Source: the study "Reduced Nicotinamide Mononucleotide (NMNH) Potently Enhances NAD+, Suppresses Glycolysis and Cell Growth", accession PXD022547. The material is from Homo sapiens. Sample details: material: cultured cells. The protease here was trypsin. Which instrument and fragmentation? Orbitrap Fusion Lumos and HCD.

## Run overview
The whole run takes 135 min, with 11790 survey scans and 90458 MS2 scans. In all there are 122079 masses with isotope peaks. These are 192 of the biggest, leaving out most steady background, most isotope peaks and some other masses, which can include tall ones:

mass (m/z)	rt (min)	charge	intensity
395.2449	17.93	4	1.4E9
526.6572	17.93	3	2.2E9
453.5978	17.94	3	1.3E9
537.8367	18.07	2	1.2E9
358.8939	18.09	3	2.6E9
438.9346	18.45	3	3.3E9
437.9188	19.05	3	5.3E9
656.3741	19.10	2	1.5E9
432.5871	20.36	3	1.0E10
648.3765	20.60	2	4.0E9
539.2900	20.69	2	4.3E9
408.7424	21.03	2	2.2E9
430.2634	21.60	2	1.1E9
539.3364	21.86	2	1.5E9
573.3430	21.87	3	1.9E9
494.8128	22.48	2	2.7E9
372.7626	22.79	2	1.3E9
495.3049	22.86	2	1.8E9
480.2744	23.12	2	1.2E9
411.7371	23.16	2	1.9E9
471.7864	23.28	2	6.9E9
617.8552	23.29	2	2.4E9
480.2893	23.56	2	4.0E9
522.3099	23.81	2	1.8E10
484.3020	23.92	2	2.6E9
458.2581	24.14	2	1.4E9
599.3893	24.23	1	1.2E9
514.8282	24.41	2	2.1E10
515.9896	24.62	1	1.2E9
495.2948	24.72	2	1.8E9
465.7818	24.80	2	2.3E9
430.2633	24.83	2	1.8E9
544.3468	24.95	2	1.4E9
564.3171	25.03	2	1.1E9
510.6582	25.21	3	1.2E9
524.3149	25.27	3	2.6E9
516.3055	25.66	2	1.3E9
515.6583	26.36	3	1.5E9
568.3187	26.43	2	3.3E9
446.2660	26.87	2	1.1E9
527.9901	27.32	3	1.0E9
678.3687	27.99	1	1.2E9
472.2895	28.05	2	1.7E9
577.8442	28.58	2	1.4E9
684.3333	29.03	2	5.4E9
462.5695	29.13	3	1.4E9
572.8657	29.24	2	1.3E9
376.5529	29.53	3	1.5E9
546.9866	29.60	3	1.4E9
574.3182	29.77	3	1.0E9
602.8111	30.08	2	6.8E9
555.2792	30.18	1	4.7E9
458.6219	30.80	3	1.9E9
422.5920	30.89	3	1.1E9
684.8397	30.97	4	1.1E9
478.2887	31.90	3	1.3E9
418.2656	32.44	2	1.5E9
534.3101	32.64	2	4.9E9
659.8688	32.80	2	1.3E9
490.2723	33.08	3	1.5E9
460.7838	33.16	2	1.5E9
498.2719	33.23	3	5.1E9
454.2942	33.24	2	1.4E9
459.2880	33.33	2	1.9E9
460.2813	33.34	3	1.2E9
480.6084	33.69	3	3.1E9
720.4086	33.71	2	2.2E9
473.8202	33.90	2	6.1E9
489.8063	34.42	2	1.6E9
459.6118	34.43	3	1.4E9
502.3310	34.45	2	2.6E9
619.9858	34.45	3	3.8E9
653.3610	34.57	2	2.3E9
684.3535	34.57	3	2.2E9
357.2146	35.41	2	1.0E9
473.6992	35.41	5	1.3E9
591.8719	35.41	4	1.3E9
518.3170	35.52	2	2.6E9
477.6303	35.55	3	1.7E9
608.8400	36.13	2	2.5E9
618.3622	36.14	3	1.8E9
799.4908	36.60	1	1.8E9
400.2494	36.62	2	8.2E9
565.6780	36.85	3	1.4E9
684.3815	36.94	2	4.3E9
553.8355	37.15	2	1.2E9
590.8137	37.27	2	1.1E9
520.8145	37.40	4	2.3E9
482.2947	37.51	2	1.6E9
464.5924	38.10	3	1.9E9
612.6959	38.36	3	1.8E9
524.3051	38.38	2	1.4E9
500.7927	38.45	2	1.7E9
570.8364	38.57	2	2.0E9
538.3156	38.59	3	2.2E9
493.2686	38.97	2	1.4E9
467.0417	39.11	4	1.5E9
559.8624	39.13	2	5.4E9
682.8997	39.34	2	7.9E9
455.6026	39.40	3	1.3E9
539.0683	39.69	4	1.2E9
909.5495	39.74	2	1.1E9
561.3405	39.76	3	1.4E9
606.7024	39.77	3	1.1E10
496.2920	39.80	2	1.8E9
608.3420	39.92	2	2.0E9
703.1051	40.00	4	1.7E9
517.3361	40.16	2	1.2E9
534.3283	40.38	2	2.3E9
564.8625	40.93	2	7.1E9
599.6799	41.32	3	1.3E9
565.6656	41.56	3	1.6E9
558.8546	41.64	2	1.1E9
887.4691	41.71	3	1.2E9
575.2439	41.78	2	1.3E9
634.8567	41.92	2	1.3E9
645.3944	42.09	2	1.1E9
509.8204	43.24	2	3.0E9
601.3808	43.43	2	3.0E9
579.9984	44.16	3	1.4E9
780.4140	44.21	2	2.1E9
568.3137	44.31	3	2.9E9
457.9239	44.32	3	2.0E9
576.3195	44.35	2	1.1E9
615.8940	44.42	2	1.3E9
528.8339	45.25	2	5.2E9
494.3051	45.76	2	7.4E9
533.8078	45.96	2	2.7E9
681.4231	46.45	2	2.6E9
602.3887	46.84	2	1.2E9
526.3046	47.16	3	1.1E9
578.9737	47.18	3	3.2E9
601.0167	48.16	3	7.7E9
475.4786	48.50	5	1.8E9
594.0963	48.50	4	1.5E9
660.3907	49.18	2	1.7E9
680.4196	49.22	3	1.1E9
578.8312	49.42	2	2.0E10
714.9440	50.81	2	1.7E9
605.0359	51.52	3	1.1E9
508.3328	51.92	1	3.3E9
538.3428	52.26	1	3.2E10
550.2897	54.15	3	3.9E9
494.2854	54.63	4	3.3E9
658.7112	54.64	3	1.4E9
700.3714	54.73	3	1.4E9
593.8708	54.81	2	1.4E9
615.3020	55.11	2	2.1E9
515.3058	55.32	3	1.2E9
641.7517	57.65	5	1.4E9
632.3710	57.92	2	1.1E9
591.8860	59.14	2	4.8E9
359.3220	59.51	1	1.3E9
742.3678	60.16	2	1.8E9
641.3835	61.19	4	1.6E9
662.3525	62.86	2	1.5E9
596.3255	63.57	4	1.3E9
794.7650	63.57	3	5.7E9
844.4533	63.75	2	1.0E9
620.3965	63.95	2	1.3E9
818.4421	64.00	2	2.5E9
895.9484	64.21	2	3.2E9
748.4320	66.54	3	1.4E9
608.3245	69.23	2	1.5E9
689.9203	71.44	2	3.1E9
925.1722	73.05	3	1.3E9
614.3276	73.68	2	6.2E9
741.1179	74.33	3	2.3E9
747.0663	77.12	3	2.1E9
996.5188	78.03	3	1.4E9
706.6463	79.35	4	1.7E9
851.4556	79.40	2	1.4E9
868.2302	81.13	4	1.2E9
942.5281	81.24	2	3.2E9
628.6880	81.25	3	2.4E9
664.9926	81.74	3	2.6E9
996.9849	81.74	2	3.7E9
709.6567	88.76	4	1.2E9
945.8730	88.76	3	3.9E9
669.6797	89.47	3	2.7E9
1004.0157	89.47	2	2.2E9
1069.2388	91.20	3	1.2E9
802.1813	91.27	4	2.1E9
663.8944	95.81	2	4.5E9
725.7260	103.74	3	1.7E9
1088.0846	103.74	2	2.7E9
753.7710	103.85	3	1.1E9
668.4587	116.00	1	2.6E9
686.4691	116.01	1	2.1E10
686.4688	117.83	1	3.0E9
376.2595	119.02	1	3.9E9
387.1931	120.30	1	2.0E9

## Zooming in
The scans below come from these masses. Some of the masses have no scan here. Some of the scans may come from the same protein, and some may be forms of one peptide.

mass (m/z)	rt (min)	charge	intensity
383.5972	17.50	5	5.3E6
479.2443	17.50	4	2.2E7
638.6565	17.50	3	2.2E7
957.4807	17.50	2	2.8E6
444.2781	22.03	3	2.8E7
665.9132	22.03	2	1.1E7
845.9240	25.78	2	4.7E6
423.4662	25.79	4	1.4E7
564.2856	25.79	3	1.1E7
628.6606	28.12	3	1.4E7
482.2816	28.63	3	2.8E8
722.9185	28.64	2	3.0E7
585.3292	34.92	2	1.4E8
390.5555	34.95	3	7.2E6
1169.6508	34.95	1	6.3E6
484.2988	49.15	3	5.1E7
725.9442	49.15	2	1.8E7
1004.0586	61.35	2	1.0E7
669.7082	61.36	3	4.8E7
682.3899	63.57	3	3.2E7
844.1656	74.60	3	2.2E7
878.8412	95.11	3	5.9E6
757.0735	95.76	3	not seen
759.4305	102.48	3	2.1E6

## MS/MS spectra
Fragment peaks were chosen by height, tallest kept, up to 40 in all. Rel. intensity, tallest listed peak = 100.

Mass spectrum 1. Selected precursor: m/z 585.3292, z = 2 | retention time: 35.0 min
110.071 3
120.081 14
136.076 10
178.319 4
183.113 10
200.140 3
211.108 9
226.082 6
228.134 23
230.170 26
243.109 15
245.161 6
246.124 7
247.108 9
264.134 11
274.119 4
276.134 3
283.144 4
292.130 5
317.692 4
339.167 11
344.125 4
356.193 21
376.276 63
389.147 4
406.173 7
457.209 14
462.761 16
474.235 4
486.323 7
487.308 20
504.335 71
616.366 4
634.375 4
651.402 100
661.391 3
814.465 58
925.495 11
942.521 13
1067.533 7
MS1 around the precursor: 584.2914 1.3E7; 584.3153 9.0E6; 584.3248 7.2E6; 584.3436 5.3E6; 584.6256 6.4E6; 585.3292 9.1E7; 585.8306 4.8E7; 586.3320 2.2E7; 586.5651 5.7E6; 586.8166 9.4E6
Matches:
1) LNQYFQK[TMT6plex] (99%)
Source protein: ATP-dependent RNA helicase A (DHX9, Q08211)
Peak labels: y1 = 376.276; y2 = 504.335; y3 = 651.402; y4 = 814.465; y5 = 942.521; b2 = 228.134; b3 = 356.193; y2-H2O = 486.323; y2-NH3 = 487.308; y3-NH3 = 634.375; y5-NH3 = 925.495; b2-NH3 = 211.108; b3-NH3 = 339.167; a2 = 200.140; internal NQ = 243.109; internal QY-CO = 264.134; internal FQ = 276.134; internal QY = 292.130; internal NQY = 406.173; imm. F = 120.081; imm. Y = 136.076; tag ion = 230.170

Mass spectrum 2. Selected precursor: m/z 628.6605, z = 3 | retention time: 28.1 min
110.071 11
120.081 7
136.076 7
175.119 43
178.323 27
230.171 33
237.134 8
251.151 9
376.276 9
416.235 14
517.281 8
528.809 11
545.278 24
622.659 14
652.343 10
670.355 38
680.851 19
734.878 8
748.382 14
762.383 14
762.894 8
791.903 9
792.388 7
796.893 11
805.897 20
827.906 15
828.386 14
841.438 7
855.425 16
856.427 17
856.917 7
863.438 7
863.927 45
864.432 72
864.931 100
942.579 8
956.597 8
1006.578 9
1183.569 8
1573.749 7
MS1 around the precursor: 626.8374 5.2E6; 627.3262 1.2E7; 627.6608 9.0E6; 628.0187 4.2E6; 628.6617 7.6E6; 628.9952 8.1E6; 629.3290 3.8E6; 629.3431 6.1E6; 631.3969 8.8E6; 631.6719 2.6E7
Matches:
1) [TMT6plex]-GEEPGK[TMT6plex]SC[Carbamidomethyl]GYSVR (99%)
Source protein: ATP-dependent RNA helicase A (DHX9, Q08211)
Peak labels: y1 = 175.119; y10^2 = 670.355; y11^2 = 734.878; b2 = 416.235; b3 = 545.278; b6^2 = 528.809; b8^2 = 652.343; b9^2 = 680.851; b10^2 = 762.383; b11^2 = 805.897; b12^2 = 855.425; b11-H2O^2 = 796.893; a3 = 517.281; p-H2O^3 = 622.659; imm. Y = 136.076; tag ion = 230.171

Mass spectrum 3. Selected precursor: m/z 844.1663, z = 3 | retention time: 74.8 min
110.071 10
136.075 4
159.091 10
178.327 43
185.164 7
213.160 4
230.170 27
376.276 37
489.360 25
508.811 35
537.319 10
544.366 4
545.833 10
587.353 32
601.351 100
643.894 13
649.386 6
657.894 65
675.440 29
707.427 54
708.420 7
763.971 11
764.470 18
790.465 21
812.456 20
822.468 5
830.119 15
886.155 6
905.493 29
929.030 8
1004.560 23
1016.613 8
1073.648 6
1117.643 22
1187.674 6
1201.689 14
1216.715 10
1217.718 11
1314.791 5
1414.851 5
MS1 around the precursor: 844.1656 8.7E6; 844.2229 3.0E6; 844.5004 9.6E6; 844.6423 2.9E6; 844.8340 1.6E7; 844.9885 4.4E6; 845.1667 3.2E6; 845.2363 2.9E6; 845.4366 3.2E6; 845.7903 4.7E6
Matches:
1) [TMT6plex]-K[TMT6plex]VQSDGQIVLVDDWIK[TMT6plex] (99%)
Source protein: ATP-dependent RNA helicase A (DHX9, Q08211)
Peak labels: y1 = 376.276; y2 = 489.360; y3 = 675.440; y4 = 790.465; y5 = 905.493; y6 = 1004.560; y7 = 1117.643; y8 = 1216.715; b5 = 1016.613; b5^2 = 508.811; b6^2 = 537.319; b7 = 1201.689; b7^2 = 601.351; b8 = 1314.791; b8^2 = 657.894; b9^2 = 707.427; b10^2 = 763.971; b8-NH3^2 = 649.386; internal IV-CO = 185.164; internal IV = 213.160; imm. W = 159.091; tag ion = 230.170; b10^2 13C = 764.470; y8 13C = 1217.718

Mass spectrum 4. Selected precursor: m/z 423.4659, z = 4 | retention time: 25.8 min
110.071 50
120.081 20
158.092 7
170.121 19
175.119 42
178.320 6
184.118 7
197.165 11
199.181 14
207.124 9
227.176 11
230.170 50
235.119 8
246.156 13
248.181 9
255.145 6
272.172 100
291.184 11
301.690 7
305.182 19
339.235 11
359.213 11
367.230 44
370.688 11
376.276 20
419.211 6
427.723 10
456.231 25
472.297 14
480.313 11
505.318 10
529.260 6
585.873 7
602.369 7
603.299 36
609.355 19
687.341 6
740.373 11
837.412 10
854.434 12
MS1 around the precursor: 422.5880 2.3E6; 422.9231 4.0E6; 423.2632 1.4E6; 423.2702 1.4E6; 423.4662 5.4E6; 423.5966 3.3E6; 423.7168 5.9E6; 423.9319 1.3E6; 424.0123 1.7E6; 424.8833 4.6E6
Matches:
1) [TMT6plex]-HLEMNPHFGSHR (99%)
Source protein: ATP-dependent RNA helicase A (DHX9, Q08211)
Peak labels: y1 = 175.119; y4 = 456.231; y5 = 603.299; y7 = 837.412; y7^2 = 419.211; b1 = 367.230; b1^2 = 184.118; b2 = 480.313; b3 = 609.355; b3^2 = 305.182; b5 = 854.434; b5^2 = 427.723; y1-NH3 = 158.092; a1 = 339.235; internal PH-CO = 207.124; internal PH = 235.119; imm. H = 110.071; imm. F = 120.081; tag ion = 230.170

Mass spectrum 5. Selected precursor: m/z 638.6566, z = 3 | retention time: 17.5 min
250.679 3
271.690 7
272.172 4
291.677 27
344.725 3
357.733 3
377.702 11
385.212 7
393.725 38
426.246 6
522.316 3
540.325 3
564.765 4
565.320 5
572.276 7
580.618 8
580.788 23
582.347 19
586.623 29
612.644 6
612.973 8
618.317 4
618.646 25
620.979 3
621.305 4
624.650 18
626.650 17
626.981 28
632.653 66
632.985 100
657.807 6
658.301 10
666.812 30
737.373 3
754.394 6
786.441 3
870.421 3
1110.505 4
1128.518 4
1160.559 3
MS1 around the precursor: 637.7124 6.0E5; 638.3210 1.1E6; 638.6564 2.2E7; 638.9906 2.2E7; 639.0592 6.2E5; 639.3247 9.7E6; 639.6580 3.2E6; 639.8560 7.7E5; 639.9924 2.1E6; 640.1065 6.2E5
Matches:
1) [TMT6plex]-RREDQMDGDGPRPR (90%)
Source protein: Surfeit locus protein 2 (SURF2, Q15527)
Peak labels: y2 = 272.172; y5 = 582.347; y5^2 = 291.677; y7 = 754.394; y7^2 = 377.702; y10 = 1128.518; y10^2 = 564.765; b2^2 = 271.690; b4 = 786.441; b4^2 = 393.725; b7 = 1160.559; b7^2 = 580.788; b9^2 = 666.812; b13^2 = 870.421; y5-NH3 = 565.320; y7-NH3 = 737.373; y10-H2O = 1110.505; b4-NH3^2 = 385.212; b7-NH3^2 = 572.276; b9-H2O^2 = 657.807; b9-NH3^2 = 658.301; p-H2O^3 = 632.653; p-NH3^3 = 632.985

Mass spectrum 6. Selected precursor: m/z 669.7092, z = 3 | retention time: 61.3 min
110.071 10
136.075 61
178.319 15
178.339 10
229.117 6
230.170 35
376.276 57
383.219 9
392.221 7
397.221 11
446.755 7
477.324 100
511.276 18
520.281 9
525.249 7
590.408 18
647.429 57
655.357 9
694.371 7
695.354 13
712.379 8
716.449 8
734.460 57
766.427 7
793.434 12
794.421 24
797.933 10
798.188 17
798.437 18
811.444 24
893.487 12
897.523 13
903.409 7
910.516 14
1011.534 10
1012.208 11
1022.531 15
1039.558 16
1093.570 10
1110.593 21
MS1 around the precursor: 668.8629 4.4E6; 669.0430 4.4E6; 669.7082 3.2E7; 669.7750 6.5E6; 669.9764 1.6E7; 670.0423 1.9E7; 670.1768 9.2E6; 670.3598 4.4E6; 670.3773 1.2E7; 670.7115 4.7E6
Matches:
1) QLYHLGVVEAYSGLTK[TMT6plex] (99%)
Source protein: ATP-dependent RNA helicase A (DHX9, Q08211)
Peak labels: y1 = 376.276; y2 = 477.324; y3 = 590.408; y4 = 647.429; y5 = 734.460; y6 = 897.523; b5 = 655.357; b6 = 712.379; b7 = 811.444; b8 = 910.516; b9 = 1039.558; b9^2 = 520.281; b10 = 1110.593; y5-H2O = 716.449; b4-NH3 = 525.249; b6-H2O = 694.371; b6-NH3 = 695.354; b7-H2O = 793.434; b7-NH3 = 794.421; b7-H2O^2 = 397.221; b8-NH3 = 893.487; b8-H2O^2 = 446.755; b9-NH3 = 1022.531; b9-H2O^2 = 511.276; b10-NH3 = 1093.570; internal VE = 229.117; imm. H = 110.071; imm. Y = 136.075; tag ion = 230.170

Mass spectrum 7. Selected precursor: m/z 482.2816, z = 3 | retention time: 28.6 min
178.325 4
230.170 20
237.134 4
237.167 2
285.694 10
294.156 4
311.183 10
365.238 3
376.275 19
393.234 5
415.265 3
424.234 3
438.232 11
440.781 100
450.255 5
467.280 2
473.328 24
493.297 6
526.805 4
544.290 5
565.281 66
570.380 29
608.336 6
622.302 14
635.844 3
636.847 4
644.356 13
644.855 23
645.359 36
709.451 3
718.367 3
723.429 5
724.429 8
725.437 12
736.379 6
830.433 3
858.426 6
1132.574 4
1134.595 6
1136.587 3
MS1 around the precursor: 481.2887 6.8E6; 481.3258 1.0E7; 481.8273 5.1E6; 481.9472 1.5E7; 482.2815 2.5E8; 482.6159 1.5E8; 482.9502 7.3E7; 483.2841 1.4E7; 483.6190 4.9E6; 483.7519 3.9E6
Matches:
1) [TMT6plex]-YGDGPRPPK[TMT6plex] (99%)
Source protein: ATP-dependent RNA helicase A (DHX9, Q08211)
Peak labels: y1 = 376.275; y2 = 473.328; y2^2 = 237.167; y3 = 570.380; y3^2 = 285.694; y6^2 = 440.781; y8^2 = 526.805; b1 = 393.234; b2 = 450.255; b3 = 565.281; b4 = 622.302; b6^2 = 438.232; y4-NH3 = 709.451; b6-NH3 = 858.426; a1 = 365.238; internal GPR = 311.183; tag ion = 230.170

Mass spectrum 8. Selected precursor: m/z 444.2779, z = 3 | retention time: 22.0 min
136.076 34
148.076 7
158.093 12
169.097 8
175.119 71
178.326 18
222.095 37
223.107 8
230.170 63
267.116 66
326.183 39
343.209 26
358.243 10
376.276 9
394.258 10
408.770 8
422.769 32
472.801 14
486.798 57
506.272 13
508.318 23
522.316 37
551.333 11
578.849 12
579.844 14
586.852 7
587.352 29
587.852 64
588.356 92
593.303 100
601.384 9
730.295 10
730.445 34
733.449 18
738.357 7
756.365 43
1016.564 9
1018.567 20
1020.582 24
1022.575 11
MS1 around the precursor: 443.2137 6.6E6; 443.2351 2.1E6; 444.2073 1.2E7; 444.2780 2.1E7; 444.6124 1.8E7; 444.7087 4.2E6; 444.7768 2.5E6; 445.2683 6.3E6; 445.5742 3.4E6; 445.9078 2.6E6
Matches:
1) [TMT6plex]-QK[TMT6plex]EQALR (98%)
Source protein: NF-kappa-B essential modulator (IKBKG, Q9Y6K9)
Peak labels: y1 = 175.119; b3^2 = 422.769; b4^2 = 486.798; b5^2 = 522.316; y1-NH3 = 158.093; tag ion = 230.170

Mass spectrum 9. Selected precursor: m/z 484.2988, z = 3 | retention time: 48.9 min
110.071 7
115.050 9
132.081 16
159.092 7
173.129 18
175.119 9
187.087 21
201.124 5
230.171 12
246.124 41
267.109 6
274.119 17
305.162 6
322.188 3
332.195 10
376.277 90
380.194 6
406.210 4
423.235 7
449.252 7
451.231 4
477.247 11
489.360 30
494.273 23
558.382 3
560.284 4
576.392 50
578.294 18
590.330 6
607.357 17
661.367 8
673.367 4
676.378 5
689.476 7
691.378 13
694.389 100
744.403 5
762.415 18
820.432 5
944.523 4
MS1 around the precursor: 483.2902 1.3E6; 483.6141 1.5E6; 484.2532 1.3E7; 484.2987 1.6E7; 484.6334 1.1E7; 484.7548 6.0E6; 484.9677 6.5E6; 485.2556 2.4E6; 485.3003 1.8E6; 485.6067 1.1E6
Matches:
1) TPLHEIALSIK[TMT6plex] (99%)
Source protein: ATP-dependent RNA helicase A (DHX9, Q08211)
Peak labels: y1 = 376.277; y2 = 489.360; y3 = 576.392; y4 = 689.476; b4 = 449.252; b5 = 578.294; b6 = 691.378; b7 = 762.415; y3-H2O = 558.382; b5-H2O = 560.284; b6-H2O = 673.367; b7-H2O = 744.403; b9-H2O = 944.523; internal LS-CO = 173.129; internal LS = 201.124; internal HE = 267.109; internal LHE = 380.194; internal HEIA = 451.231; internal PLHE = 477.247; internal PLHEI = 590.330; internal PLHEIA = 661.367; imm. H = 110.071; tag ion = 230.171

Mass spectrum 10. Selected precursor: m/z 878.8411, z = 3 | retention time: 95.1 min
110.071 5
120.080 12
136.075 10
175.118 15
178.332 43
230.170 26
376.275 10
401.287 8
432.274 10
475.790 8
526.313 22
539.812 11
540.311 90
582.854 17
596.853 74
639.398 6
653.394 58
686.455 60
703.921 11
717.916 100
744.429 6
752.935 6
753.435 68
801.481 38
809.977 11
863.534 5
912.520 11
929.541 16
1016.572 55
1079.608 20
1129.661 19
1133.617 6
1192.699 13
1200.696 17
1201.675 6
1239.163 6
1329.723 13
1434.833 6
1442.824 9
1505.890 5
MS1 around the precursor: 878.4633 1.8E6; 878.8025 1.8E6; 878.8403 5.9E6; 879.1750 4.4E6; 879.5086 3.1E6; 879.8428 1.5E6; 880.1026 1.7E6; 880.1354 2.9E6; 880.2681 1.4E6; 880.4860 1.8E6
Matches:
1) [TMT6plex]-K[TMT6plex]FESEILEAISQN[Deamidated]SVVIIR (99%)
Source protein: ATP-dependent RNA helicase A (DHX9, Q08211)
Peak labels: y1 = 175.118; y3 = 401.287; y6 = 686.455; y7 = 801.481; y8 = 929.541; y9 = 1016.572; y10 = 1129.661; y11 = 1200.696; y13 = 1442.824; b3 = 863.534; b3^2 = 432.274; b4^2 = 475.790; b5 = 1079.608; b5^2 = 540.311; b6 = 1192.699; b6^2 = 596.853; b7^2 = 653.394; b8 = 1434.833; b8^2 = 717.916; b9^2 = 753.435; b10^2 = 809.977; y8-NH3 = 912.520; b9-H2O^2 = 744.429; imm. F = 120.080; tag ion = 230.170

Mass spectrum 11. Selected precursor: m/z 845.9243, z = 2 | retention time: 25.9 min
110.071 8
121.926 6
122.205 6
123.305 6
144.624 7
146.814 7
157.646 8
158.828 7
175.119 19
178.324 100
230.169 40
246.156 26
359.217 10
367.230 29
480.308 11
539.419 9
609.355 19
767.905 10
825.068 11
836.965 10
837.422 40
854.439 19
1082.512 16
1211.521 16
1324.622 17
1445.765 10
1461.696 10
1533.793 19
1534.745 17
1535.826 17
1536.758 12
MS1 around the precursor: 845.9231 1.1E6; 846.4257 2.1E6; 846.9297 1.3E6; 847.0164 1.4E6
Same neutral mass as scan 4, at another charge and at about the same time. Recurring here: that scan's b1, b2, b3, b5, y1 and y7.
Matches:
1) [TMT6plex]-HLEMNPHFGSHR (90%)
Source protein: ATP-dependent RNA helicase A (DHX9, Q08211)
Peak labels: y1 = 175.119; y7 = 837.422; y11 = 1324.622; b1 = 367.230; b2 = 480.308; b3 = 609.355; b5 = 854.439; imm. H = 110.071; tag ion = 230.169

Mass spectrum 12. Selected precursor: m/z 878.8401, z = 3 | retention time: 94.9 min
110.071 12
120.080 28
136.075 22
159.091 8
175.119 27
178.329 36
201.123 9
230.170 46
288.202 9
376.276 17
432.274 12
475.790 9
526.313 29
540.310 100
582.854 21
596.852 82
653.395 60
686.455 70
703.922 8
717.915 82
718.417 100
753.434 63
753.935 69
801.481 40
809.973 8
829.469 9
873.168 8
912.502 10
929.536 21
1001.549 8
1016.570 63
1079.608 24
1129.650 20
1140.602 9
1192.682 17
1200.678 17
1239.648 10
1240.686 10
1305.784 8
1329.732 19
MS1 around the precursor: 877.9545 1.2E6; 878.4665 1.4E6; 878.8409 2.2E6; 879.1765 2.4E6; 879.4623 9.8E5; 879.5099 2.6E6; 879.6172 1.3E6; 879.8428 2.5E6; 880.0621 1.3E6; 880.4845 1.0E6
The same precursor as scan 10 and at about the same time. The peaks in common include scan 10's b10^2, y1, y6, y7, y8, y9, y10 and y11.
Matches:
1) [TMT6plex]-K[TMT6plex]FESEILEAISQN[Deamidated]SVVIIR (98%)
Source protein: ATP-dependent RNA helicase A (DHX9, Q08211)
Peak labels: y1 = 175.119; y2 = 288.202; y6 = 686.455; y7 = 801.481; y8 = 929.536; y9 = 1016.570; y10 = 1129.650; y11 = 1200.678; y12 = 1329.732; b3^2 = 432.274; b4^2 = 475.790; b5 = 1079.608; b5^2 = 540.310; b6 = 1192.682; b6^2 = 596.852; b7 = 1305.784; b7^2 = 653.395; b8^2 = 717.915; b9^2 = 753.434; b10^2 = 809.973; y8-NH3 = 912.502; p-NH3^3 = 873.168; internal IS = 201.123; imm. F = 120.080; tag ion = 230.170; b8^2 13C = 718.417; b9^2 13C = 753.935

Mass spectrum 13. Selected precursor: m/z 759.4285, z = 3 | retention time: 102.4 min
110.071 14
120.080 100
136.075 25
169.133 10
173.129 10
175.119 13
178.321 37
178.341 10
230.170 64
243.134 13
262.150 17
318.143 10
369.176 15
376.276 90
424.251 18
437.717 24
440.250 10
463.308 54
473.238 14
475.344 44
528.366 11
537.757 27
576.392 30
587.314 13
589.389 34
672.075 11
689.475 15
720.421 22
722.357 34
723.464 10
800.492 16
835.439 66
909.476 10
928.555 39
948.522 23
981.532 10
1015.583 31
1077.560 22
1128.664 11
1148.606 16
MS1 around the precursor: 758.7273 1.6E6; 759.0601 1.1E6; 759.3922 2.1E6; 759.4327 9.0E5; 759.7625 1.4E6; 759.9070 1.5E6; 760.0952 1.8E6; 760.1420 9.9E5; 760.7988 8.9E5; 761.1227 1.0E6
Matches:
1) [TMT6plex]-FESEILEAISQNSVVIIR (99%)
Source protein: ATP-dependent RNA helicase A (DHX9, Q08211)
Peak labels: y1 = 175.119; y7 = 800.492; y8 = 928.555; y9 = 1015.583; y10 = 1128.664; b4 = 722.357; b5 = 835.439; b6 = 948.522; b7 = 1077.560; b8 = 1148.606; imm. F = 120.080; tag ion = 230.170

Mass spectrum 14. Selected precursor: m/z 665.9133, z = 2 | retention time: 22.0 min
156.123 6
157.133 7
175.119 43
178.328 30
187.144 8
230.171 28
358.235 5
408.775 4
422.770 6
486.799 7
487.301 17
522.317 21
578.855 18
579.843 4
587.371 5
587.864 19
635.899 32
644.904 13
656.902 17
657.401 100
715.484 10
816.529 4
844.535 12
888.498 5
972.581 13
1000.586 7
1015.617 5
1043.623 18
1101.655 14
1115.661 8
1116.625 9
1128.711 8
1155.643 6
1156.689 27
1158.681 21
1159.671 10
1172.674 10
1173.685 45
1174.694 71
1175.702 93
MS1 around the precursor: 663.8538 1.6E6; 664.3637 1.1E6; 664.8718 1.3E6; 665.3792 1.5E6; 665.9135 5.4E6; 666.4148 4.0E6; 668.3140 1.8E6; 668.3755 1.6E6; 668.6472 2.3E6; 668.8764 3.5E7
The same neutral mass as scan 8, in a different charge state and at about the same time. Shared peaks include that scan's b4^2, b5^2 and y1.
Matches:
1) [TMT6plex]-QK[TMT6plex]EQALR (95%)
Source protein: NF-kappa-B essential modulator (IKBKG, Q9Y6K9)
Peak labels: y1 = 175.119; y4 = 487.301; b1 = 358.235; b2 = 715.484; b3 = 844.535; b4 = 972.581; b4^2 = 486.799; b5 = 1043.623; b5^2 = 522.317; b6 = 1156.689; b6^2 = 578.855; a3 = 816.529; a6 = 1128.711; p-H2O^2 = 656.902; p-NH3^2 = 657.401; tag ion = 230.171

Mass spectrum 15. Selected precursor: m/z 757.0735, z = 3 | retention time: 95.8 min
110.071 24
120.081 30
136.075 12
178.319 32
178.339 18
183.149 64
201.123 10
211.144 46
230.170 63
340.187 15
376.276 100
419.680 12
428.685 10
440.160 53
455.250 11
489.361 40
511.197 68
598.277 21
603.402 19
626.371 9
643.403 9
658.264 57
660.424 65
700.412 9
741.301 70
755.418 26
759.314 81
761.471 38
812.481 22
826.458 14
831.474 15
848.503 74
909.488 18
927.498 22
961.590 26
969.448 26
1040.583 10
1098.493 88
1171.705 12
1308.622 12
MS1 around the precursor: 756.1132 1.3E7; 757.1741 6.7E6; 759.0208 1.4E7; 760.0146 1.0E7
Matches:
1) [Acetyl]-MEHAFTPLEPLLSTGNLK[TMT6plex] (99%)
Source protein: Thiamine pyrophosphokinase 1 (TPK1, Q9H3S4)
Peak labels: y1 = 376.276; y2 = 489.361; y3 = 603.402; y4 = 660.424; y5 = 761.471; y6 = 848.503; y7 = 961.590; b3 = 440.160; b4 = 511.197; b5 = 658.264; b6 = 759.314; b7^2 = 428.685; b8 = 969.448; b9 = 1098.493; b10^2 = 598.277; b11 = 1308.622; y4-NH3 = 643.403; y6-NH3 = 831.474; b6-H2O = 741.301; b7-H2O^2 = 419.680; internal PL-CO = 183.149; internal LS = 201.123; internal PL = 211.144; internal PLE = 340.187; imm. H = 110.071; imm. F = 120.081; tag ion = 230.170

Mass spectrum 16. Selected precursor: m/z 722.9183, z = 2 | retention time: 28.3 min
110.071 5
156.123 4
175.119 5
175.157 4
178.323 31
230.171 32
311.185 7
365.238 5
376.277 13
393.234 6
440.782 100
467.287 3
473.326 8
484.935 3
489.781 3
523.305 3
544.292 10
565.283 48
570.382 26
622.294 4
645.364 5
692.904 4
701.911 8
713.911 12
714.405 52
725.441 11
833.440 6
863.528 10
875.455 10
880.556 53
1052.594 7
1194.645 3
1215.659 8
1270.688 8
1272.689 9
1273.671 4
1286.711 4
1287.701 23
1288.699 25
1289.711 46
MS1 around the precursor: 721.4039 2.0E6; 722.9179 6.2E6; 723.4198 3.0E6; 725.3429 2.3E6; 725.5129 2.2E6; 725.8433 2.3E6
The same neutral mass as scan 7, at another charge and at about the same time. Recurring here: that scan's b1, b3, b4, y1, y2, y3 and y6^2.
Matches:
1) [TMT6plex]-YGDGPRPPK[TMT6plex] (99%)
Source protein: ATP-dependent RNA helicase A (DHX9, Q08211)
Peak labels: y1 = 376.277; y2 = 473.326; y3 = 570.382; y6 = 880.556; y6^2 = 440.782; y8 = 1052.594; b1 = 393.234; b3 = 565.283; b4 = 622.294; b6 = 875.455; y6-NH3 = 863.528; y7-NH3^2 = 489.781; a1 = 365.238; p-H2O^2 = 713.911; p-NH3^2 = 714.405; internal GPR = 311.185; tag ion = 230.171

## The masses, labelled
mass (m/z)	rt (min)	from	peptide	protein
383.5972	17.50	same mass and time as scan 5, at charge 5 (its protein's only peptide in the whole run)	[TMT6plex]-RREDQMDGDGPRPR	SURF2 (rests on one peptide)
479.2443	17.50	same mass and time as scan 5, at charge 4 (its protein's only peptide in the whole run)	[TMT6plex]-RREDQMDGDGPRPR	SURF2 (rests on one peptide)
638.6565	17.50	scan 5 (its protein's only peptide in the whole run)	[TMT6plex]-RREDQMDGDGPRPR	SURF2 (rests on one peptide)
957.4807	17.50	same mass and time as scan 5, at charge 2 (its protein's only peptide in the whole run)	[TMT6plex]-RREDQMDGDGPRPR	SURF2 (rests on one peptide)
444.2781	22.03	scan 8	[TMT6plex]-QK[TMT6plex]EQALR	IKBKG
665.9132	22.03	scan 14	[TMT6plex]-QK[TMT6plex]EQALR	IKBKG
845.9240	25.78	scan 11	[TMT6plex]-HLEMNPHFGSHR	DHX9
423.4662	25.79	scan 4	[TMT6plex]-HLEMNPHFGSHR	DHX9
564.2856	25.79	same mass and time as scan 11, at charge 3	[TMT6plex]-HLEMNPHFGSHR	DHX9
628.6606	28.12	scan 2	[TMT6plex]-GEEPGK[TMT6plex]SC[Carbamidomethyl]GYSVR	DHX9
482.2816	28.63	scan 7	[TMT6plex]-YGDGPRPPK[TMT6plex]	DHX9
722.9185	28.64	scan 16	[TMT6plex]-YGDGPRPPK[TMT6plex]	DHX9
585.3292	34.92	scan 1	LNQYFQK[TMT6plex]	DHX9
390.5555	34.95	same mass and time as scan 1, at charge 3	LNQYFQK[TMT6plex]	DHX9
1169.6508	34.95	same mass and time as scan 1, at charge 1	LNQYFQK[TMT6plex]	DHX9
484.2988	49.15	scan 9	TPLHEIALSIK[TMT6plex]	DHX9
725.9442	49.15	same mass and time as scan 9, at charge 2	TPLHEIALSIK[TMT6plex]	DHX9
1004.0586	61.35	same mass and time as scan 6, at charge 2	QLYHLGVVEAYSGLTK[TMT6plex]	DHX9
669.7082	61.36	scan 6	QLYHLGVVEAYSGLTK[TMT6plex]	DHX9
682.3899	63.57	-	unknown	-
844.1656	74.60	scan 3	[TMT6plex]-K[TMT6plex]VQSDGQIVLVDDWIK[TMT6plex]	DHX9
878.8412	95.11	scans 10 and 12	[TMT6plex]-K[TMT6plex]FESEILEAISQN[Deamidated]SVVIIR	DHX9
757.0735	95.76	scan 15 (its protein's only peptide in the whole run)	[Acetyl]-MEHAFTPLEPLLSTGNLK[TMT6plex]	TPK1 (rests on one peptide)
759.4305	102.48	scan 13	[TMT6plex]-FESEILEAISQNSVVIIR	DHX9

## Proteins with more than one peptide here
- Scans 1, 2, 3, 4, 6, 7, 9, 10, 11, 12, 13 and 16: 9 peptides of ATP-dependent RNA helicase A (DHX9, Q08211). These scans cover residues 185-191, 249-264, 392-410, 462-474, 669-680, 796-806, 1074-1089 and 1155-1163 of its 1270 residues.